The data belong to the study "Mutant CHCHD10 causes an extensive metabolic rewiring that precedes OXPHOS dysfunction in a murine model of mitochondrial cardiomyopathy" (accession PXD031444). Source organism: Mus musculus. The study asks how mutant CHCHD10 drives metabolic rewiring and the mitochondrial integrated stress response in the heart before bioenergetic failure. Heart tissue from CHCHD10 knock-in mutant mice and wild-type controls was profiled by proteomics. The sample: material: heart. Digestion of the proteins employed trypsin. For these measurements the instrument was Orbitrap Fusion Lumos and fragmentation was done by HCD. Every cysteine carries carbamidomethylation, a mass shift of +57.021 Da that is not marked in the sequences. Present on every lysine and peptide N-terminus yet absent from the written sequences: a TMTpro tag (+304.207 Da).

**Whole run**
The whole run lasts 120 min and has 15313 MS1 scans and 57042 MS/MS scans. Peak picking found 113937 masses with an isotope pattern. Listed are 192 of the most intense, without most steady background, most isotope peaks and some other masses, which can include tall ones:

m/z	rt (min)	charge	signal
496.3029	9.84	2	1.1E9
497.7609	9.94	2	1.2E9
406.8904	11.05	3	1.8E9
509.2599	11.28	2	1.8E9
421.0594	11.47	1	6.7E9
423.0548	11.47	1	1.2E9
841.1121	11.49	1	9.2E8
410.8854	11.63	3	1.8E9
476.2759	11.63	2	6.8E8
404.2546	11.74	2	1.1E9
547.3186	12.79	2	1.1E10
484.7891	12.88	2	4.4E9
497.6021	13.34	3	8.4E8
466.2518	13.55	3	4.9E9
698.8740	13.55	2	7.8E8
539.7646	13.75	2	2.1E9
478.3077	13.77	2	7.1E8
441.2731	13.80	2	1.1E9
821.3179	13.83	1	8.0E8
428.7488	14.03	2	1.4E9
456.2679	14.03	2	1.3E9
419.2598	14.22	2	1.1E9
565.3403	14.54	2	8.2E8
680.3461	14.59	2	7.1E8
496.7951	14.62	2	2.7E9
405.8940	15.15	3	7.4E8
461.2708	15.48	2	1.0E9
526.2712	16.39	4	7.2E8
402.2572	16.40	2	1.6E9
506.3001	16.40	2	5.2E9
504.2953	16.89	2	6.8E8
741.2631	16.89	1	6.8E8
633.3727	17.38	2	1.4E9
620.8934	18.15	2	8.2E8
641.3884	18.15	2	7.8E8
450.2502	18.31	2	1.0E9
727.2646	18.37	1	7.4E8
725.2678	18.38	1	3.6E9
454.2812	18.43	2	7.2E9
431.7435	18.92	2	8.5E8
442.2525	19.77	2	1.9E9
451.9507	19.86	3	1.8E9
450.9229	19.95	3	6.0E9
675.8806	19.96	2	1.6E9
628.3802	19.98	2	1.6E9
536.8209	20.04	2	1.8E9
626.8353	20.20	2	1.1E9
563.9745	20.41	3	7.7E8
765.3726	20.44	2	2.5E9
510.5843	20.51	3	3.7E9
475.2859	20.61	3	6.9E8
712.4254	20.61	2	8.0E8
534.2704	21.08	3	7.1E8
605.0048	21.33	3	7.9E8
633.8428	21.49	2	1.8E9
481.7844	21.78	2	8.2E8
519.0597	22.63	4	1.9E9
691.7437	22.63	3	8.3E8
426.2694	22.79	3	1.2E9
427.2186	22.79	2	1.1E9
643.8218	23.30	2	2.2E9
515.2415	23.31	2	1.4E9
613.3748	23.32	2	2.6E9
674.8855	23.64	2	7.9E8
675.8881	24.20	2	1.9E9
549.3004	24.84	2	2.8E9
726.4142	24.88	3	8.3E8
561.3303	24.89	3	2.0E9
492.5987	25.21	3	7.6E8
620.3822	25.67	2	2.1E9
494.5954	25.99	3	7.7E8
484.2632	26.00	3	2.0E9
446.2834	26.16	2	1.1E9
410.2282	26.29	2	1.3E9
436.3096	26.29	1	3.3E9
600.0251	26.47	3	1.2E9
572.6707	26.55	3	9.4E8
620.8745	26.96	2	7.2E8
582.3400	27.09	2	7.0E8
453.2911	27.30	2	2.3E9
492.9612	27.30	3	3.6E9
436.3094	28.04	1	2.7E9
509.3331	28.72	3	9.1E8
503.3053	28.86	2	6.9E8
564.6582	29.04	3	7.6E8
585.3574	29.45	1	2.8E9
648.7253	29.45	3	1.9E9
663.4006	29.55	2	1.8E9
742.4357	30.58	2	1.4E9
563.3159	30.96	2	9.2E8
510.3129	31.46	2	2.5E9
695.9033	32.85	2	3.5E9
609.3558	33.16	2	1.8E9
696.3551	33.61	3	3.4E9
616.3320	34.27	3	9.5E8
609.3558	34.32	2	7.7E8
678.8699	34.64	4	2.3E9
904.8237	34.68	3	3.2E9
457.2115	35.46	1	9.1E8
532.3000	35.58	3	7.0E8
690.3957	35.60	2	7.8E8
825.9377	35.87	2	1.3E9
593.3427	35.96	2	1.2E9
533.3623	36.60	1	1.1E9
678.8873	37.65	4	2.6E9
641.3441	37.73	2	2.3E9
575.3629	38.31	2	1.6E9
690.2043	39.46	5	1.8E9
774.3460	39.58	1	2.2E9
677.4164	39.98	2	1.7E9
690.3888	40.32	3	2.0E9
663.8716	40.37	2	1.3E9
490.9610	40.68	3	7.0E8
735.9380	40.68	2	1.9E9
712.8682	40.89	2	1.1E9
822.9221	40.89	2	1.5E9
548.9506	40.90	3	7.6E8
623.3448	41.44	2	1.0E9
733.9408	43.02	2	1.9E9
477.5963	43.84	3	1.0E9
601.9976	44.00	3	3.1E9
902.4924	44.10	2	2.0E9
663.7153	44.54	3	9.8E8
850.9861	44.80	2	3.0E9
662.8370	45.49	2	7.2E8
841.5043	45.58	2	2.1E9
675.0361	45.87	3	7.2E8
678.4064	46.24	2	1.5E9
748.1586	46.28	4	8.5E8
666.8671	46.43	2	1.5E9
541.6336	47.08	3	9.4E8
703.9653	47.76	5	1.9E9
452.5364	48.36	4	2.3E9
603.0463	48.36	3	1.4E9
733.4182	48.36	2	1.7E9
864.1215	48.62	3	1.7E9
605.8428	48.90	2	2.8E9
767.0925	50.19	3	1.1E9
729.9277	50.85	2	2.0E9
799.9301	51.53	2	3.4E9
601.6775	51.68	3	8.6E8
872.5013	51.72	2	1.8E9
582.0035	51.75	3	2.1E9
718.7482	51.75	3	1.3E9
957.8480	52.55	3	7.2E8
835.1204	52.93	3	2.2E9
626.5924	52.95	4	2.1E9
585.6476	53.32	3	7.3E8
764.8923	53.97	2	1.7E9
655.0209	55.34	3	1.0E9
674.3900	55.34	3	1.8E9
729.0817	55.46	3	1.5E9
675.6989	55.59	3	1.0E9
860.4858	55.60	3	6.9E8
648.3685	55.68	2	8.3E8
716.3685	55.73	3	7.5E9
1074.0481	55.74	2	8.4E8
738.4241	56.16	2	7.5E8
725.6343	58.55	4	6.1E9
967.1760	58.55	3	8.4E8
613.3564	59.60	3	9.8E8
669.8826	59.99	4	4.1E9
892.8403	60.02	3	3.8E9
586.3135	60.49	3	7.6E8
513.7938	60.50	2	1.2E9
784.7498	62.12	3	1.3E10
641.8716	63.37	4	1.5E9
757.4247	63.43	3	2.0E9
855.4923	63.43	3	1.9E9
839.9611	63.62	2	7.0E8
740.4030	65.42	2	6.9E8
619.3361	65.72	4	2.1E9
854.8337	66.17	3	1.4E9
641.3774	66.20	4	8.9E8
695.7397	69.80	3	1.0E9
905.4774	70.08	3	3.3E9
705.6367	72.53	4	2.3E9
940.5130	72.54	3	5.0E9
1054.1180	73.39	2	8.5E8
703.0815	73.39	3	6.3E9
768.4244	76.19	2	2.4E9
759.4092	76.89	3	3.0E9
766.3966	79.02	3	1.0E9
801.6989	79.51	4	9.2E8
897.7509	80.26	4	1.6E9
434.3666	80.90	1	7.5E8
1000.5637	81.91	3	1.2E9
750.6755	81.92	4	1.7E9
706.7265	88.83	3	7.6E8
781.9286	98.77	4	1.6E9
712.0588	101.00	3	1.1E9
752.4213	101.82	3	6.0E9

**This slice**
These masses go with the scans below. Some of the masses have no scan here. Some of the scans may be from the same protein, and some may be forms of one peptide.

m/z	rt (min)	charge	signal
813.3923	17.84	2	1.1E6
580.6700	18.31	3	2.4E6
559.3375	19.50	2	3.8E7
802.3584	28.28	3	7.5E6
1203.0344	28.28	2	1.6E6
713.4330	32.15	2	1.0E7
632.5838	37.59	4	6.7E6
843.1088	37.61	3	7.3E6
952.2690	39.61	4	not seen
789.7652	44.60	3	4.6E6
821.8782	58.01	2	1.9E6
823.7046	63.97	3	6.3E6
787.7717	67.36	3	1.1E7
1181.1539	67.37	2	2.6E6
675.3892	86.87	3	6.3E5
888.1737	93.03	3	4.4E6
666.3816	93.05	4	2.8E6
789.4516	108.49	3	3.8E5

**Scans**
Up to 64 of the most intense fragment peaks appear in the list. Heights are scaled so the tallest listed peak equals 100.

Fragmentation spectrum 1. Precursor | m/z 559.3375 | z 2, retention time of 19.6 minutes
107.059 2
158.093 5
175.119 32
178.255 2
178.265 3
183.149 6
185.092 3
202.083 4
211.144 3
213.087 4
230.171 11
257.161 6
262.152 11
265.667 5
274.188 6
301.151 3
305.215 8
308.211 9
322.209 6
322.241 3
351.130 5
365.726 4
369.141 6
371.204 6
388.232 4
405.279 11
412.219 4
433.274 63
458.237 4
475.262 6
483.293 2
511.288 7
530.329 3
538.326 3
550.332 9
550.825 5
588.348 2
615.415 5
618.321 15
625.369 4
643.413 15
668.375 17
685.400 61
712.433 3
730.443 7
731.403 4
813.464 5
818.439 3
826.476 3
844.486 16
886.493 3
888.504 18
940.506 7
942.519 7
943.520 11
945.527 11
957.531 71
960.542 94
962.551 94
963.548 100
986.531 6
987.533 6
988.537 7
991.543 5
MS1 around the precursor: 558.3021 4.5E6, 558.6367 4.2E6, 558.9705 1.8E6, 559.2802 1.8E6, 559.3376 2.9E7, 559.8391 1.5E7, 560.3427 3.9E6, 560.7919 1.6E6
Peptide call: QPISNVR - very high
From: Small muscular protein (Smpx, Q9DC77)
Fragment annotation:
ion	m/z
y1	175.12
y2	274.19
y3	388.23
y4	475.26
y5	588.35
y6	685.40
b1	433.27
b2	530.33
b3	643.41
b4	730.44
b5	844.49
y1-17	158.09
y2-17	257.16
y3-17	371.20
y4-17	458.24
y6-17	668.38
b4-18	712.43
b5-18	826.48
a1	405.28
a3	615.42
prec-18^2	550.33
prec-17^2	550.83
int SNV	301.15
int PISN	412.22
int PISNV	511.29
tag ion	305.22

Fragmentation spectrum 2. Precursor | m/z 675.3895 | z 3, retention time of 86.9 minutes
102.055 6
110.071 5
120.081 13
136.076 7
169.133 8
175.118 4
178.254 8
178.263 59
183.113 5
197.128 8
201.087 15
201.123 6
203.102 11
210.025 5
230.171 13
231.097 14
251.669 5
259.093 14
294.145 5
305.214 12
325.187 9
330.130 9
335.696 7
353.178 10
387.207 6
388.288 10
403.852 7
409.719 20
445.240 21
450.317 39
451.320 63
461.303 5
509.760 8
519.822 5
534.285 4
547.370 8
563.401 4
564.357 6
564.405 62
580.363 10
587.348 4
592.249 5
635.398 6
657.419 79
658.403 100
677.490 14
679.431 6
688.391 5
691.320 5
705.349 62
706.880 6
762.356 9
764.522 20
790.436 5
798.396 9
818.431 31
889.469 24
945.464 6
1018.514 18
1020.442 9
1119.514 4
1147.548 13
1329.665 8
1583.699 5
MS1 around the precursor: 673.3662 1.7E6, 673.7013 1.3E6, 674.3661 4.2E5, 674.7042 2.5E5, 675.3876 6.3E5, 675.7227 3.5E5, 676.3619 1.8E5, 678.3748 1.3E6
Peptide call: DNGNIAEELSILK - very high
From: Selenoprotein F (Selenof, Q9ERR7)
Fragment annotation:
ion	m/z
y1	451.32
y2	564.41
y3	677.49
y4	764.52
b2	534.29
b4	705.35
b5	818.43
b6	889.47
b7	1018.51
b8	1147.55
b10-18	1329.67
a5	790.44
int AEE	330.13
E immonium	102.06
tag ion	305.21

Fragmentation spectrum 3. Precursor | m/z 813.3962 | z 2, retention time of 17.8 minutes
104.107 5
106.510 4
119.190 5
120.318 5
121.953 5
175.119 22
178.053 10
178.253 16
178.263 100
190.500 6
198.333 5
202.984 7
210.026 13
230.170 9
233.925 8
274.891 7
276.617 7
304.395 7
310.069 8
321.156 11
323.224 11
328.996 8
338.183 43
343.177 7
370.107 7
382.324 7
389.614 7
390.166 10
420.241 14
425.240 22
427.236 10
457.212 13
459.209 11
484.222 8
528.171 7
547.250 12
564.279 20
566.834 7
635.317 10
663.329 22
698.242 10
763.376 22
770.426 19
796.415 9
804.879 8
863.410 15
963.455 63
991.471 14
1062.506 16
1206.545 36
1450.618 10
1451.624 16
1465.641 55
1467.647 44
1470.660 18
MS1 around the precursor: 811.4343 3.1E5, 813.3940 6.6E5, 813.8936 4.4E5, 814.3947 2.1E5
Peptide call: DQDAEQAPEYR - high
From: Myelin-oligodendrocyte glycoprotein (Mog, Q61885)
Fragment annotation:
ion	m/z
y1	175.12
y2	338.18
y4	564.28
y5	635.32
y6	763.38
y8	963.46
y10	1206.55
b1	420.24
b3	663.33
b5	863.41
b6	991.47
b7	1062.51
y2-17	321.16
y4-17	547.25
prec-17^2	804.88
int PEY	390.17

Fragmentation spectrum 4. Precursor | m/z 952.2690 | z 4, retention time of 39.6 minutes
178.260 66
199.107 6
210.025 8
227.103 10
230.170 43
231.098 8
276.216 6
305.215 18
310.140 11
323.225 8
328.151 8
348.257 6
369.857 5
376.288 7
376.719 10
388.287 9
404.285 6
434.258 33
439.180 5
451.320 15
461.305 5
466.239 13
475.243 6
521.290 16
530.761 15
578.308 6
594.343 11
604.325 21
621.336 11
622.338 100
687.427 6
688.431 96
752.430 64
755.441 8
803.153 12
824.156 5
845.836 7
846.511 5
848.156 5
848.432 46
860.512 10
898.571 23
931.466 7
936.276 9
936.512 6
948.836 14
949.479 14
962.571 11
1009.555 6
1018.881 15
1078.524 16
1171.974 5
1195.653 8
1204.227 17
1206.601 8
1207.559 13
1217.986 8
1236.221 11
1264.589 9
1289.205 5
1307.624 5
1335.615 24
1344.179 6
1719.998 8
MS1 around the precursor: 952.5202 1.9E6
Peptide call: ESTPETEEGAPTTSEEKKPIPGM(ox)K - very high
From: Small muscular protein (Smpx, Q9DC77)
Fragment annotation:
ion	m/z
y1	451.32
y4	752.43
y4^2	376.72
y6	962.57
y14^2	1236.22
y15^3	848.16
b1	434.26
b2	521.29
b3	622.34
b5	848.43
b6	949.48
b7	1078.52
b8	1207.56
b9	1264.59
b10	1335.62
b17^2	1206.60
b18^3	948.84
b20^3	1018.88
y4-64	688.43
y6-64	898.57
y14-64^2	1204.23
b3-18	604.33
b6-18	931.47
a3	594.34
a10	1307.62
prec-64^4	936.28
int TP	199.11
int PE	227.10
int ET	231.10
int TPE-18	310.14
int TPE	328.15
tag ion	305.22

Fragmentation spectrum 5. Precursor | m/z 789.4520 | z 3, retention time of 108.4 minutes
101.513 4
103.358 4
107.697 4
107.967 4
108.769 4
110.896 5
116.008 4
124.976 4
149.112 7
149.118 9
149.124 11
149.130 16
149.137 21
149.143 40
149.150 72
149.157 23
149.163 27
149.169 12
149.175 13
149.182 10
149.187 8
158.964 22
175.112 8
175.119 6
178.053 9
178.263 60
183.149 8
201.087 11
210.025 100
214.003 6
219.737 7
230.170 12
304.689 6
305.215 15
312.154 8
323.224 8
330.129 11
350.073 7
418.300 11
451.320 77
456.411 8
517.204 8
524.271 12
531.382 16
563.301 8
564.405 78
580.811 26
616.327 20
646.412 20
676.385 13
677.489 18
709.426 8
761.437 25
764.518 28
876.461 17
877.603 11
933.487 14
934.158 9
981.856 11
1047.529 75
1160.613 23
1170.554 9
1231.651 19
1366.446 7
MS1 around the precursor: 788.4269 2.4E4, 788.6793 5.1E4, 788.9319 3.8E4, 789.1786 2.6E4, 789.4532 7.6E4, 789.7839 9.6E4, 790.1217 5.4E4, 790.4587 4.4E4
Relative to scan 2, this peptide measures about 342.19 Da heavier. Shared peaks include scan 2's y1, y2, y3 and y4. Shifted by that mass: scan 2's b2 to 876.46 (b5 here), b4 to 1047.53 (b7 here), b5 to 1160.61 (b8 here), b6 to 1231.65 (b9 here).
Peptide call: LLDDN(deam)GNIAEELSILK - very high
From: Selenoprotein F (Selenof, Q9ERR7)
Fragment annotation:
ion	m/z
y1	451.32
y2	564.41
y3	677.49
y4	764.52
y5	877.60
b1	418.30
b2	531.38
b3	646.41
b4	761.44
b5	876.46
b6	933.49
b7	1047.53
b8	1160.61
b9	1231.65
int AEE	330.13
tag ion	305.22

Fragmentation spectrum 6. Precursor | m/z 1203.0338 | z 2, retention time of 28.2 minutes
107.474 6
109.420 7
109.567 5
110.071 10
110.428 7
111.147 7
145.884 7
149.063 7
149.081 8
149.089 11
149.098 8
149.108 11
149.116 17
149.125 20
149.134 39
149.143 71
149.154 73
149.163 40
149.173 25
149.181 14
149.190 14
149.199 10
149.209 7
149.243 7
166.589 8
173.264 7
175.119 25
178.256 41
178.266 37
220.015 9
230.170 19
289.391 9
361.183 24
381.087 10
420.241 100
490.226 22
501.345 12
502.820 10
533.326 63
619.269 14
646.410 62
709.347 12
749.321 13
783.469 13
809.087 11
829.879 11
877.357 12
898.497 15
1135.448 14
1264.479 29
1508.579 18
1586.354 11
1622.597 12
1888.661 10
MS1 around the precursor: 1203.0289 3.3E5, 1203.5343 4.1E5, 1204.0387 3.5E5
Peptide call: DLIHDQDEEEEEEEGQ(deam)R - high
From: NSFL1 cofactor p47 (Nsfl1c, Q9CZ44)
Fragment annotation:
ion	m/z
y1	175.12
y3	361.18
y4	490.23
y5	619.27
y7	877.36
y9	1135.45
y10	1264.48
y13	1622.60
b1	420.24
b2	533.33
b3	646.41
b4	783.47
b5	898.50
H immonium	110.07

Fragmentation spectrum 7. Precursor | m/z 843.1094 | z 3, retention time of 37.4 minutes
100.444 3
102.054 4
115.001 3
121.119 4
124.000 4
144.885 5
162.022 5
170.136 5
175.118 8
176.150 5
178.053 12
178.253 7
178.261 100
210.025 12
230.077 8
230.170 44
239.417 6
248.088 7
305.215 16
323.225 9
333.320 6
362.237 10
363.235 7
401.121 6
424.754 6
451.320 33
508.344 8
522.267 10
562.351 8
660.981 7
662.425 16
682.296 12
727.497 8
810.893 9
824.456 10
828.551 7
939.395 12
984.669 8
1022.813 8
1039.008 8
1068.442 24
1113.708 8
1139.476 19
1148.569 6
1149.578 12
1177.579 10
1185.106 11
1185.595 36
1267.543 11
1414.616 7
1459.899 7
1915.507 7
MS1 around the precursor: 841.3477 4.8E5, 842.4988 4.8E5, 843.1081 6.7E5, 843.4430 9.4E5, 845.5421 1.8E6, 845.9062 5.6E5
Peptide call: GCCQEEAQFETKK - very high
From: Selenoprotein F (Selenof, Q9ERR7)
Fragment annotation:
ion	m/z
y1	451.32
y3	984.67
y4	1113.71
y7	1459.90
b1	362.24
b2	522.27
b3	682.30
b5	939.40
b6	1068.44
b7	1139.48
b8	1267.54
b9	1414.62
b12^2	1039.01
E immonium	102.05
tag ion	305.22

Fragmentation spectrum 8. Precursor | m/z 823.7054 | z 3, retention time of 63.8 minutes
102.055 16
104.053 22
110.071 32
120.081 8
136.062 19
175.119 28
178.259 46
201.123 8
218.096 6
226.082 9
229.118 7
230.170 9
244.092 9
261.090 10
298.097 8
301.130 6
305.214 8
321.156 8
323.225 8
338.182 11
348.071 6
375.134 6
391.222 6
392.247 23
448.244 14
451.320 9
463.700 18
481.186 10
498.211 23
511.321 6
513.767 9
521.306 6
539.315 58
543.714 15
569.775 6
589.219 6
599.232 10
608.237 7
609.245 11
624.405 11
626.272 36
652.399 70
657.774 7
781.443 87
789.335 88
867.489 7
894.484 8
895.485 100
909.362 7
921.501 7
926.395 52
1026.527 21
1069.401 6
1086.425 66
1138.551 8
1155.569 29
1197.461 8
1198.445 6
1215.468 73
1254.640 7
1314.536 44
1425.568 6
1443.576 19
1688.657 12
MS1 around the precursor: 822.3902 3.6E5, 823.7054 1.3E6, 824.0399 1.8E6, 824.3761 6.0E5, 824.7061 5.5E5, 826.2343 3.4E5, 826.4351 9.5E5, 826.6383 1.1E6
Peptide call: SFLENMEVECHYQCYR - very high
From: Cytochrome c oxidase assembly factor 7 (Coa7, Q921H9)
Fragment annotation:
ion	m/z
y1	175.12
y2	338.18
y3	498.21
y4	626.27
y5	789.34
y6	926.40
y6^2	463.70
y7	1086.43
y7^2	543.71
y8	1215.47
y8^2	608.24
y9	1314.54
y9^2	657.77
y10	1443.58
y12	1688.66
y13^2	909.36
b1	392.25
b2	539.32
b3	652.40
b4	781.44
b5	895.49
b6	1026.53
b7	1155.57
b8	1254.64
y2-17	321.16
y3-17	481.19
y4-17	609.25
y7-17	1069.40
y8-18	1197.46
y8-17	1198.45
y8-18^2	599.23
y10-18	1425.57
b2-18	521.31
b7-17	1138.55
a2	511.32
a3	624.41
a5	867.49
int EV-28	201.12
int EN-18	226.08
int EV	229.12
int EN	244.09
int ME	261.09
int CH	298.10
int HY	301.13
int ENM	375.13
int CHYQ	589.22
E immonium	102.06
M immonium	104.05
H immonium	110.07
F immonium	120.08
tag ion	305.21

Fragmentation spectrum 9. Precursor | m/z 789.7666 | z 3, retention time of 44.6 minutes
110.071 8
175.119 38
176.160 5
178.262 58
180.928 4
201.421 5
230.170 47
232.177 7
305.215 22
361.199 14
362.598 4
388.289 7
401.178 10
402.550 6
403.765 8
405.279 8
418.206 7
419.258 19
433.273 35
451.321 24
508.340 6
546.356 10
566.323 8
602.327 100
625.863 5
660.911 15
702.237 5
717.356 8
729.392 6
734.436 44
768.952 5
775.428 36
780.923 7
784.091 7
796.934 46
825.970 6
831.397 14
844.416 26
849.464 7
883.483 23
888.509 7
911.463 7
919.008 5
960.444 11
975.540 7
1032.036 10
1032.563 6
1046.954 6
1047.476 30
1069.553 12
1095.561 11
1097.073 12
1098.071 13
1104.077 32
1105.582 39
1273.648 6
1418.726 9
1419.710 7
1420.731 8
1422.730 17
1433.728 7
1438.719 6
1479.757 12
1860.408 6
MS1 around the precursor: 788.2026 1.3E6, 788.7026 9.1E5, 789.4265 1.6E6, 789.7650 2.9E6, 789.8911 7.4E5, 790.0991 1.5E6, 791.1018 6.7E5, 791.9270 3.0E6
Peptide call: QINDLKSENDALNER - very high
From: Microtubule-associated tumor suppressor 1 homolog (Mtus1, Q5HZI1)
Fragment annotation:
ion	m/z
y1	175.12
y3	418.21
y5	602.33
y6	717.36
y7	831.40
y8	960.44
y9	1047.48
y10	1479.76
y11^2	796.93
y13^2	911.46
b1	433.27
b2	546.36
b4	775.43
b5	888.51
b6^2	660.91
b8^2	768.95
b9^2	825.97
b10^2	883.48
b11^2	919.01
b12^2	975.54
b13^2	1032.56
b14^2	1097.07
y3-17	401.18
a1	405.28
prec-17^3	784.09
tag ion	305.22

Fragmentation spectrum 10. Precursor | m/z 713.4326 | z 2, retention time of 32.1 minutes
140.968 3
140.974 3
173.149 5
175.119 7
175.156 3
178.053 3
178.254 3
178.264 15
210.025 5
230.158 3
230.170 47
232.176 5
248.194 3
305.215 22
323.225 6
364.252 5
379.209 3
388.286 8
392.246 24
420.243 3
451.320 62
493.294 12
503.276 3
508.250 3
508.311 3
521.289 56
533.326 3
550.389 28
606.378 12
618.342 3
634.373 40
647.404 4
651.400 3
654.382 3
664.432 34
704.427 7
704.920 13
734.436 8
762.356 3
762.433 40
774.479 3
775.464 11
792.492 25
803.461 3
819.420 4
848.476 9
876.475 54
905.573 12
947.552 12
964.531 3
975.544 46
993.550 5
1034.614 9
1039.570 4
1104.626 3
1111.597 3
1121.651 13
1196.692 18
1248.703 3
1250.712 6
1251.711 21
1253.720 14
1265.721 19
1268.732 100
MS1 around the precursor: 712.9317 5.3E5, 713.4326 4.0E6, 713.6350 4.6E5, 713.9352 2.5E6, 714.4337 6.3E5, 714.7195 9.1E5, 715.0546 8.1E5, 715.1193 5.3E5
Peptide call: SEIQNVK - very high
From: Small muscular protein (Smpx, Q9DC77)
Fragment annotation:
ion	m/z
y1	451.32
y2	550.39
y3	664.43
y4	792.49
y5	905.57
y6	1034.61
b1	392.25
b2	521.29
b3	634.37
b4	762.43
b5	876.48
b6	975.54
y3-17	647.40
y4-18	774.48
y4-17	775.46
b2-18	503.28
a1	364.25
a2	493.29
a3	606.38
a4	734.44
a5	848.48
a6	947.55
prec-18^2	704.43
prec-17^2	704.92
tag ion	305.22

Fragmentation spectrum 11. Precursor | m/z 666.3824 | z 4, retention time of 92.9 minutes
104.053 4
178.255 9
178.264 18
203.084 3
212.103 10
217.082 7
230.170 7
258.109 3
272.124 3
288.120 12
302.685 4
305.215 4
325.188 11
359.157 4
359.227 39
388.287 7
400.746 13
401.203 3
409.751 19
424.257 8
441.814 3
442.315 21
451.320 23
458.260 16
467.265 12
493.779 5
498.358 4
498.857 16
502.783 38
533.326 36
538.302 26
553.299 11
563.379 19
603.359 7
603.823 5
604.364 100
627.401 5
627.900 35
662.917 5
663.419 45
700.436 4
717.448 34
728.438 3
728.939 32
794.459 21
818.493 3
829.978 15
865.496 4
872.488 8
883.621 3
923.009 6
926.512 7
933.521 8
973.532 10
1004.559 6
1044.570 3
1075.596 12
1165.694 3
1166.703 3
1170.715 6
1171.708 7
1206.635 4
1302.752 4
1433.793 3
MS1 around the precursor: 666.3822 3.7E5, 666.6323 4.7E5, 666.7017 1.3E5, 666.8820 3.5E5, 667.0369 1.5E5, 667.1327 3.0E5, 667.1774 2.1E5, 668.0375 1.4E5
Peptide call: EVLASEAILNIPEKADWR - low; alternatively EVALSEAILNIPEKADWR - very low
From: CWF19-like protein 1 (Cwf19l1, Q8CI33), if the peptide is right
Fragment annotation, taking the likeliest candidate:
ion	m/z
y11^2	829.98
y12^2	865.50
y14^2	973.53
b2	533.33
b4	717.45
b6	933.52
b7	1004.56
tag ion	305.22

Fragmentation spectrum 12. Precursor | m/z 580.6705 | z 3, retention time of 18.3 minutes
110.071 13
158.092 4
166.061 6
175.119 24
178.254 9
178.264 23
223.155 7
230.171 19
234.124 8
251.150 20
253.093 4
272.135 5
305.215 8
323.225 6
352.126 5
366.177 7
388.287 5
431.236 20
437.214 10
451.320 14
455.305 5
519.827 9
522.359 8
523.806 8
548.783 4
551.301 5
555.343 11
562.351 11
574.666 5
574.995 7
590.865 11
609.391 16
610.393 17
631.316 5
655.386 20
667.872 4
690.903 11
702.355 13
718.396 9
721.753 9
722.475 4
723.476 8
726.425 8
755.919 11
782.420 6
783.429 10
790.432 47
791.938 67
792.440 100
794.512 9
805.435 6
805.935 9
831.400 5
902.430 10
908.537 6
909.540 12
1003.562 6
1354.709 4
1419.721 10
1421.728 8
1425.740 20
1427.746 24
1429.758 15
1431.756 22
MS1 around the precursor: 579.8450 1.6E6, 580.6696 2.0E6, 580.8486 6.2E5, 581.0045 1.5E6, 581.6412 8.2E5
Peptide call: TKAEAAEAANR - very high
From: Guanylate-binding protein 2 (Gbp2, Q9Z0E6)
Fragment annotation:
ion	m/z
y1	175.12
y4	431.24
y6	631.32
y7	702.36
y8	831.40
y9	902.43
y10^2	667.87
b3^2	455.31
b4^2	519.83
b5^2	555.34
b6^2	590.87
b7^2	655.39
b8^2	690.90
b9^2	726.43
y1-17	158.09
y2-17	272.14
prec-18^3	574.67
prec-17^3	575.00
tag ion	305.22

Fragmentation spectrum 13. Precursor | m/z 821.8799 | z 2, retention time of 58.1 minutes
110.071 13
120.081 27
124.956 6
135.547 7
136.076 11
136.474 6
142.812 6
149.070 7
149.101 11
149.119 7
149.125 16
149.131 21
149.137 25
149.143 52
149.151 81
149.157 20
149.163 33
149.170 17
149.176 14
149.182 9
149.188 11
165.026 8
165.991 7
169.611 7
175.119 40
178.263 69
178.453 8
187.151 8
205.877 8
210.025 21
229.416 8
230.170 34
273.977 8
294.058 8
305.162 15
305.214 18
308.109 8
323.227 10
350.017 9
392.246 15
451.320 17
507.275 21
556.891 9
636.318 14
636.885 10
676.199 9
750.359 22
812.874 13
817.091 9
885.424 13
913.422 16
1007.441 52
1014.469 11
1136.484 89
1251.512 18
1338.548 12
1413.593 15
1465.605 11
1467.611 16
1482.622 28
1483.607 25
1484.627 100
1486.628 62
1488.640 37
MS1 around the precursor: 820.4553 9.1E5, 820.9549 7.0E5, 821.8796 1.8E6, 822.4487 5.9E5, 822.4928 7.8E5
Peptide call: SDEGGYTCFFR - very high
From: Myelin-oligodendrocyte glycoprotein (Mog, Q61885)
Fragment annotation:
ion	m/z
y1	175.12
y8	1007.44
y9	1136.48
y10	1251.51
b1	392.25
b2	507.28
b3	636.32
b5	750.36
b6	913.42
b7	1014.47
y2-17	305.16
a6	885.42
prec-18^2	812.87
F immonium	120.08
Y immonium	136.08
tag ion	305.21

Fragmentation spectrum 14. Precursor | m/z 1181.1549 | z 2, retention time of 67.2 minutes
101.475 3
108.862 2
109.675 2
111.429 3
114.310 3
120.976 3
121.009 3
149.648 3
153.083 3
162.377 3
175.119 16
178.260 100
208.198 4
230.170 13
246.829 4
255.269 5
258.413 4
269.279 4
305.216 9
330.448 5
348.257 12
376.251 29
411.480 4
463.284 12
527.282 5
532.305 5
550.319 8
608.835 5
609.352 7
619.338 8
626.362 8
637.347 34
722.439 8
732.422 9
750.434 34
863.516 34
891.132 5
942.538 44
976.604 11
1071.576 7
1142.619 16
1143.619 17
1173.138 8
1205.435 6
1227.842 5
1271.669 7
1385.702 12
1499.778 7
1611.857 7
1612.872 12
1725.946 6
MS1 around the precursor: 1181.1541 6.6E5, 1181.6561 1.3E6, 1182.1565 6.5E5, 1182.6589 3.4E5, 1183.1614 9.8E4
Peptide call: ASSSILINEAEPTTNIQIR - very high
From: NSFL1 cofactor p47 (Nsfl1c, Q9CZ44)
Fragment annotation:
ion	m/z
y1	175.12
y8	942.54
y9	1071.58
y10	1142.62
y11	1271.67
y12	1385.70
y14	1611.86
b1	376.25
b2	463.28
b3	550.32
b4	637.35
b5	750.43
b6	863.52
b7	976.60
y5-17	626.36
b3-18	532.31
b4-18	619.34
b5-18	732.42
a1	348.26
a4	609.35
a5	722.44
int PTTNI	527.28
tag ion	305.22
y10 13C	1143.62
y14 13C	1612.87

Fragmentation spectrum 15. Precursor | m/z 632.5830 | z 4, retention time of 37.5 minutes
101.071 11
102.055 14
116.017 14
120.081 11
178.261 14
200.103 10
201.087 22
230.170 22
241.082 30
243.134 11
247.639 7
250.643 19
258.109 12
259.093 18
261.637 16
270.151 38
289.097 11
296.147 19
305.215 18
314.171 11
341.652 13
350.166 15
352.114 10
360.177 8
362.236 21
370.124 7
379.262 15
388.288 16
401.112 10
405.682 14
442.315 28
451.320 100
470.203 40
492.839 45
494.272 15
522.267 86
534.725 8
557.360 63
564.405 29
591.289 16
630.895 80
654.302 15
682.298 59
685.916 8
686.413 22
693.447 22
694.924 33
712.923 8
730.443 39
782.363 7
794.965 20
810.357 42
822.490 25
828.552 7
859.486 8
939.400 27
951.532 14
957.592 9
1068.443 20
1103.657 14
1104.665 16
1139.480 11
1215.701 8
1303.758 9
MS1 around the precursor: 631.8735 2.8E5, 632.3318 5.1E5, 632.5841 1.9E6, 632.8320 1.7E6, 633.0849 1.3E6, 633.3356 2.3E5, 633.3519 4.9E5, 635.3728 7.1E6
The same neutral mass as scan 7, at another charge and at about the same time. The peaks in common include scan 7's b1, b2, b3, b5, b6, b7 and y1.
Peptide call: GCCQEEAQFETKK - very high
From: Selenoprotein F (Selenof, Q9ERR7)
Fragment annotation:
ion	m/z
y1	451.32
y2^2	442.32
y3^2	492.84
y4^2	557.36
y5^2	630.90
y6^2	694.92
y7^2	730.44
y8^2	794.97
y9^2	859.49
b1	362.24
b2	522.27
b3	682.30
b4	810.36
b5	939.40
b6	1068.44
b7	1139.48
y6-18^2	685.92
y6-17^2	686.41
a2	494.27
a3	654.30
a4	782.36
int AQ	200.10
int EA	201.09
int EE-18	241.08
int QE	258.11
int EE	259.09
int CQ	289.10
Q immonium	101.07
E immonium	102.06
F immonium	120.08
tag ion	305.22

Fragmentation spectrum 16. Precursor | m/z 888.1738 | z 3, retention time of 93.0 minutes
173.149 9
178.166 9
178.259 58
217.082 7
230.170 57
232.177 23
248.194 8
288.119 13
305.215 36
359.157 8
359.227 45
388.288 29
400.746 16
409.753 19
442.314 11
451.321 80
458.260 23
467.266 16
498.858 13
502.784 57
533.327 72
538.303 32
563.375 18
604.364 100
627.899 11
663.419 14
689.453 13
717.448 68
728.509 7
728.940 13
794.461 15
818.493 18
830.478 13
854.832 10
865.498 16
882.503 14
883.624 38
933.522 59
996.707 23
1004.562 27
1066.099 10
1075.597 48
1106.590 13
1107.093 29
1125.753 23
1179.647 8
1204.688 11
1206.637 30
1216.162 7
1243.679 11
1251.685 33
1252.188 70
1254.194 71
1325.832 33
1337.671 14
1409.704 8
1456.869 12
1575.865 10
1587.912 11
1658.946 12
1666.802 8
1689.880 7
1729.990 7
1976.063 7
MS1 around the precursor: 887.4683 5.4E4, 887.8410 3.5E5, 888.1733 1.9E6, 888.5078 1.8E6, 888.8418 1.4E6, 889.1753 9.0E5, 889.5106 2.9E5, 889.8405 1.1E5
Peptide call: EVLASEAILNIPEKADWR - low
From: CWF19-like protein 1 (Cwf19l1, Q8CI33), if the peptide is right
Fragment annotation:
ion	m/z
y11	1658.95
y12	1729.99
y12^2	865.50
b2	533.33
b4	717.45
b6	933.52
b7	1004.56
a4	689.45
prec-17^3	882.50
tag ion	305.22

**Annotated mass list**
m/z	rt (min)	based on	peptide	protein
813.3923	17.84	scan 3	DQDAEQAPEYR	Mog
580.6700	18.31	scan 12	TKAEAAEAANR	Gbp2
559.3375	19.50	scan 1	QPISNVR	Smpx
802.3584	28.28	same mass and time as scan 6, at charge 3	DLIHDQDEEEEEEEGQ(deam)R	Nsfl1c
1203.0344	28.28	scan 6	DLIHDQDEEEEEEEGQ(deam)R	Nsfl1c
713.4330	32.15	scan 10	SEIQNVK	Smpx
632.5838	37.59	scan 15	GCCQEEAQFETKK	Selenof
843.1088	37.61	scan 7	GCCQEEAQFETKK	Selenof
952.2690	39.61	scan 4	ESTPETEEGAPTTSEEKKPIPGM(ox)K	Smpx
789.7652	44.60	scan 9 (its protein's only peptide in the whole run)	QINDLKSENDALNER	Mtus1 (rests on one peptide)
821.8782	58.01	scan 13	SDEGGYTCFFR	Mog
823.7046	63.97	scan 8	SFLENMEVECHYQCYR	Coa7
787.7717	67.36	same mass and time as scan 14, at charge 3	ASSSILINEAEPTTNIQIR	Nsfl1c
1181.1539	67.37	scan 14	ASSSILINEAEPTTNIQIR	Nsfl1c
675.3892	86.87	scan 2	DNGNIAEELSILK	Selenof
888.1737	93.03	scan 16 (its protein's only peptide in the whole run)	EVLASEAILNIPEKADWR (uncertain)	Cwf19l1, if the peptide is right (rests on one peptide)
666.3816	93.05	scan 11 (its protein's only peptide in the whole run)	EVLASEAILNIPEKADWR (only a guess)	Cwf19l1, if the peptide is right (rests on one peptide)
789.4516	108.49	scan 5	LLDDN(deam)GNIAEELSILK	Selenof

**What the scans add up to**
- Scans 1, 4 and 10: 3 peptides of Small muscular protein (Smpx, Q9DC77). These scans cover residues 4-10, 35-58 and 68-74 of its 85 residues.
- Scans 2, 5, 7 and 15: 3 peptides of Selenoprotein F (Selenof, Q9ERR7). These scans cover residues 69-81 and 130-145 of its 162 residues.
- Scans 3 and 13: 2 peptides of Myelin-oligodendrocyte glycoprotein (Mog, Q61885). These scans cover residues 84-94 and 119-129 of its 246 residues.
- Scans 6 and 14: 2 peptides of NSFL1 cofactor p47 (Nsfl1c, Q9CZ44). These scans cover residues 77-93 and 283-301 of its 370 residues.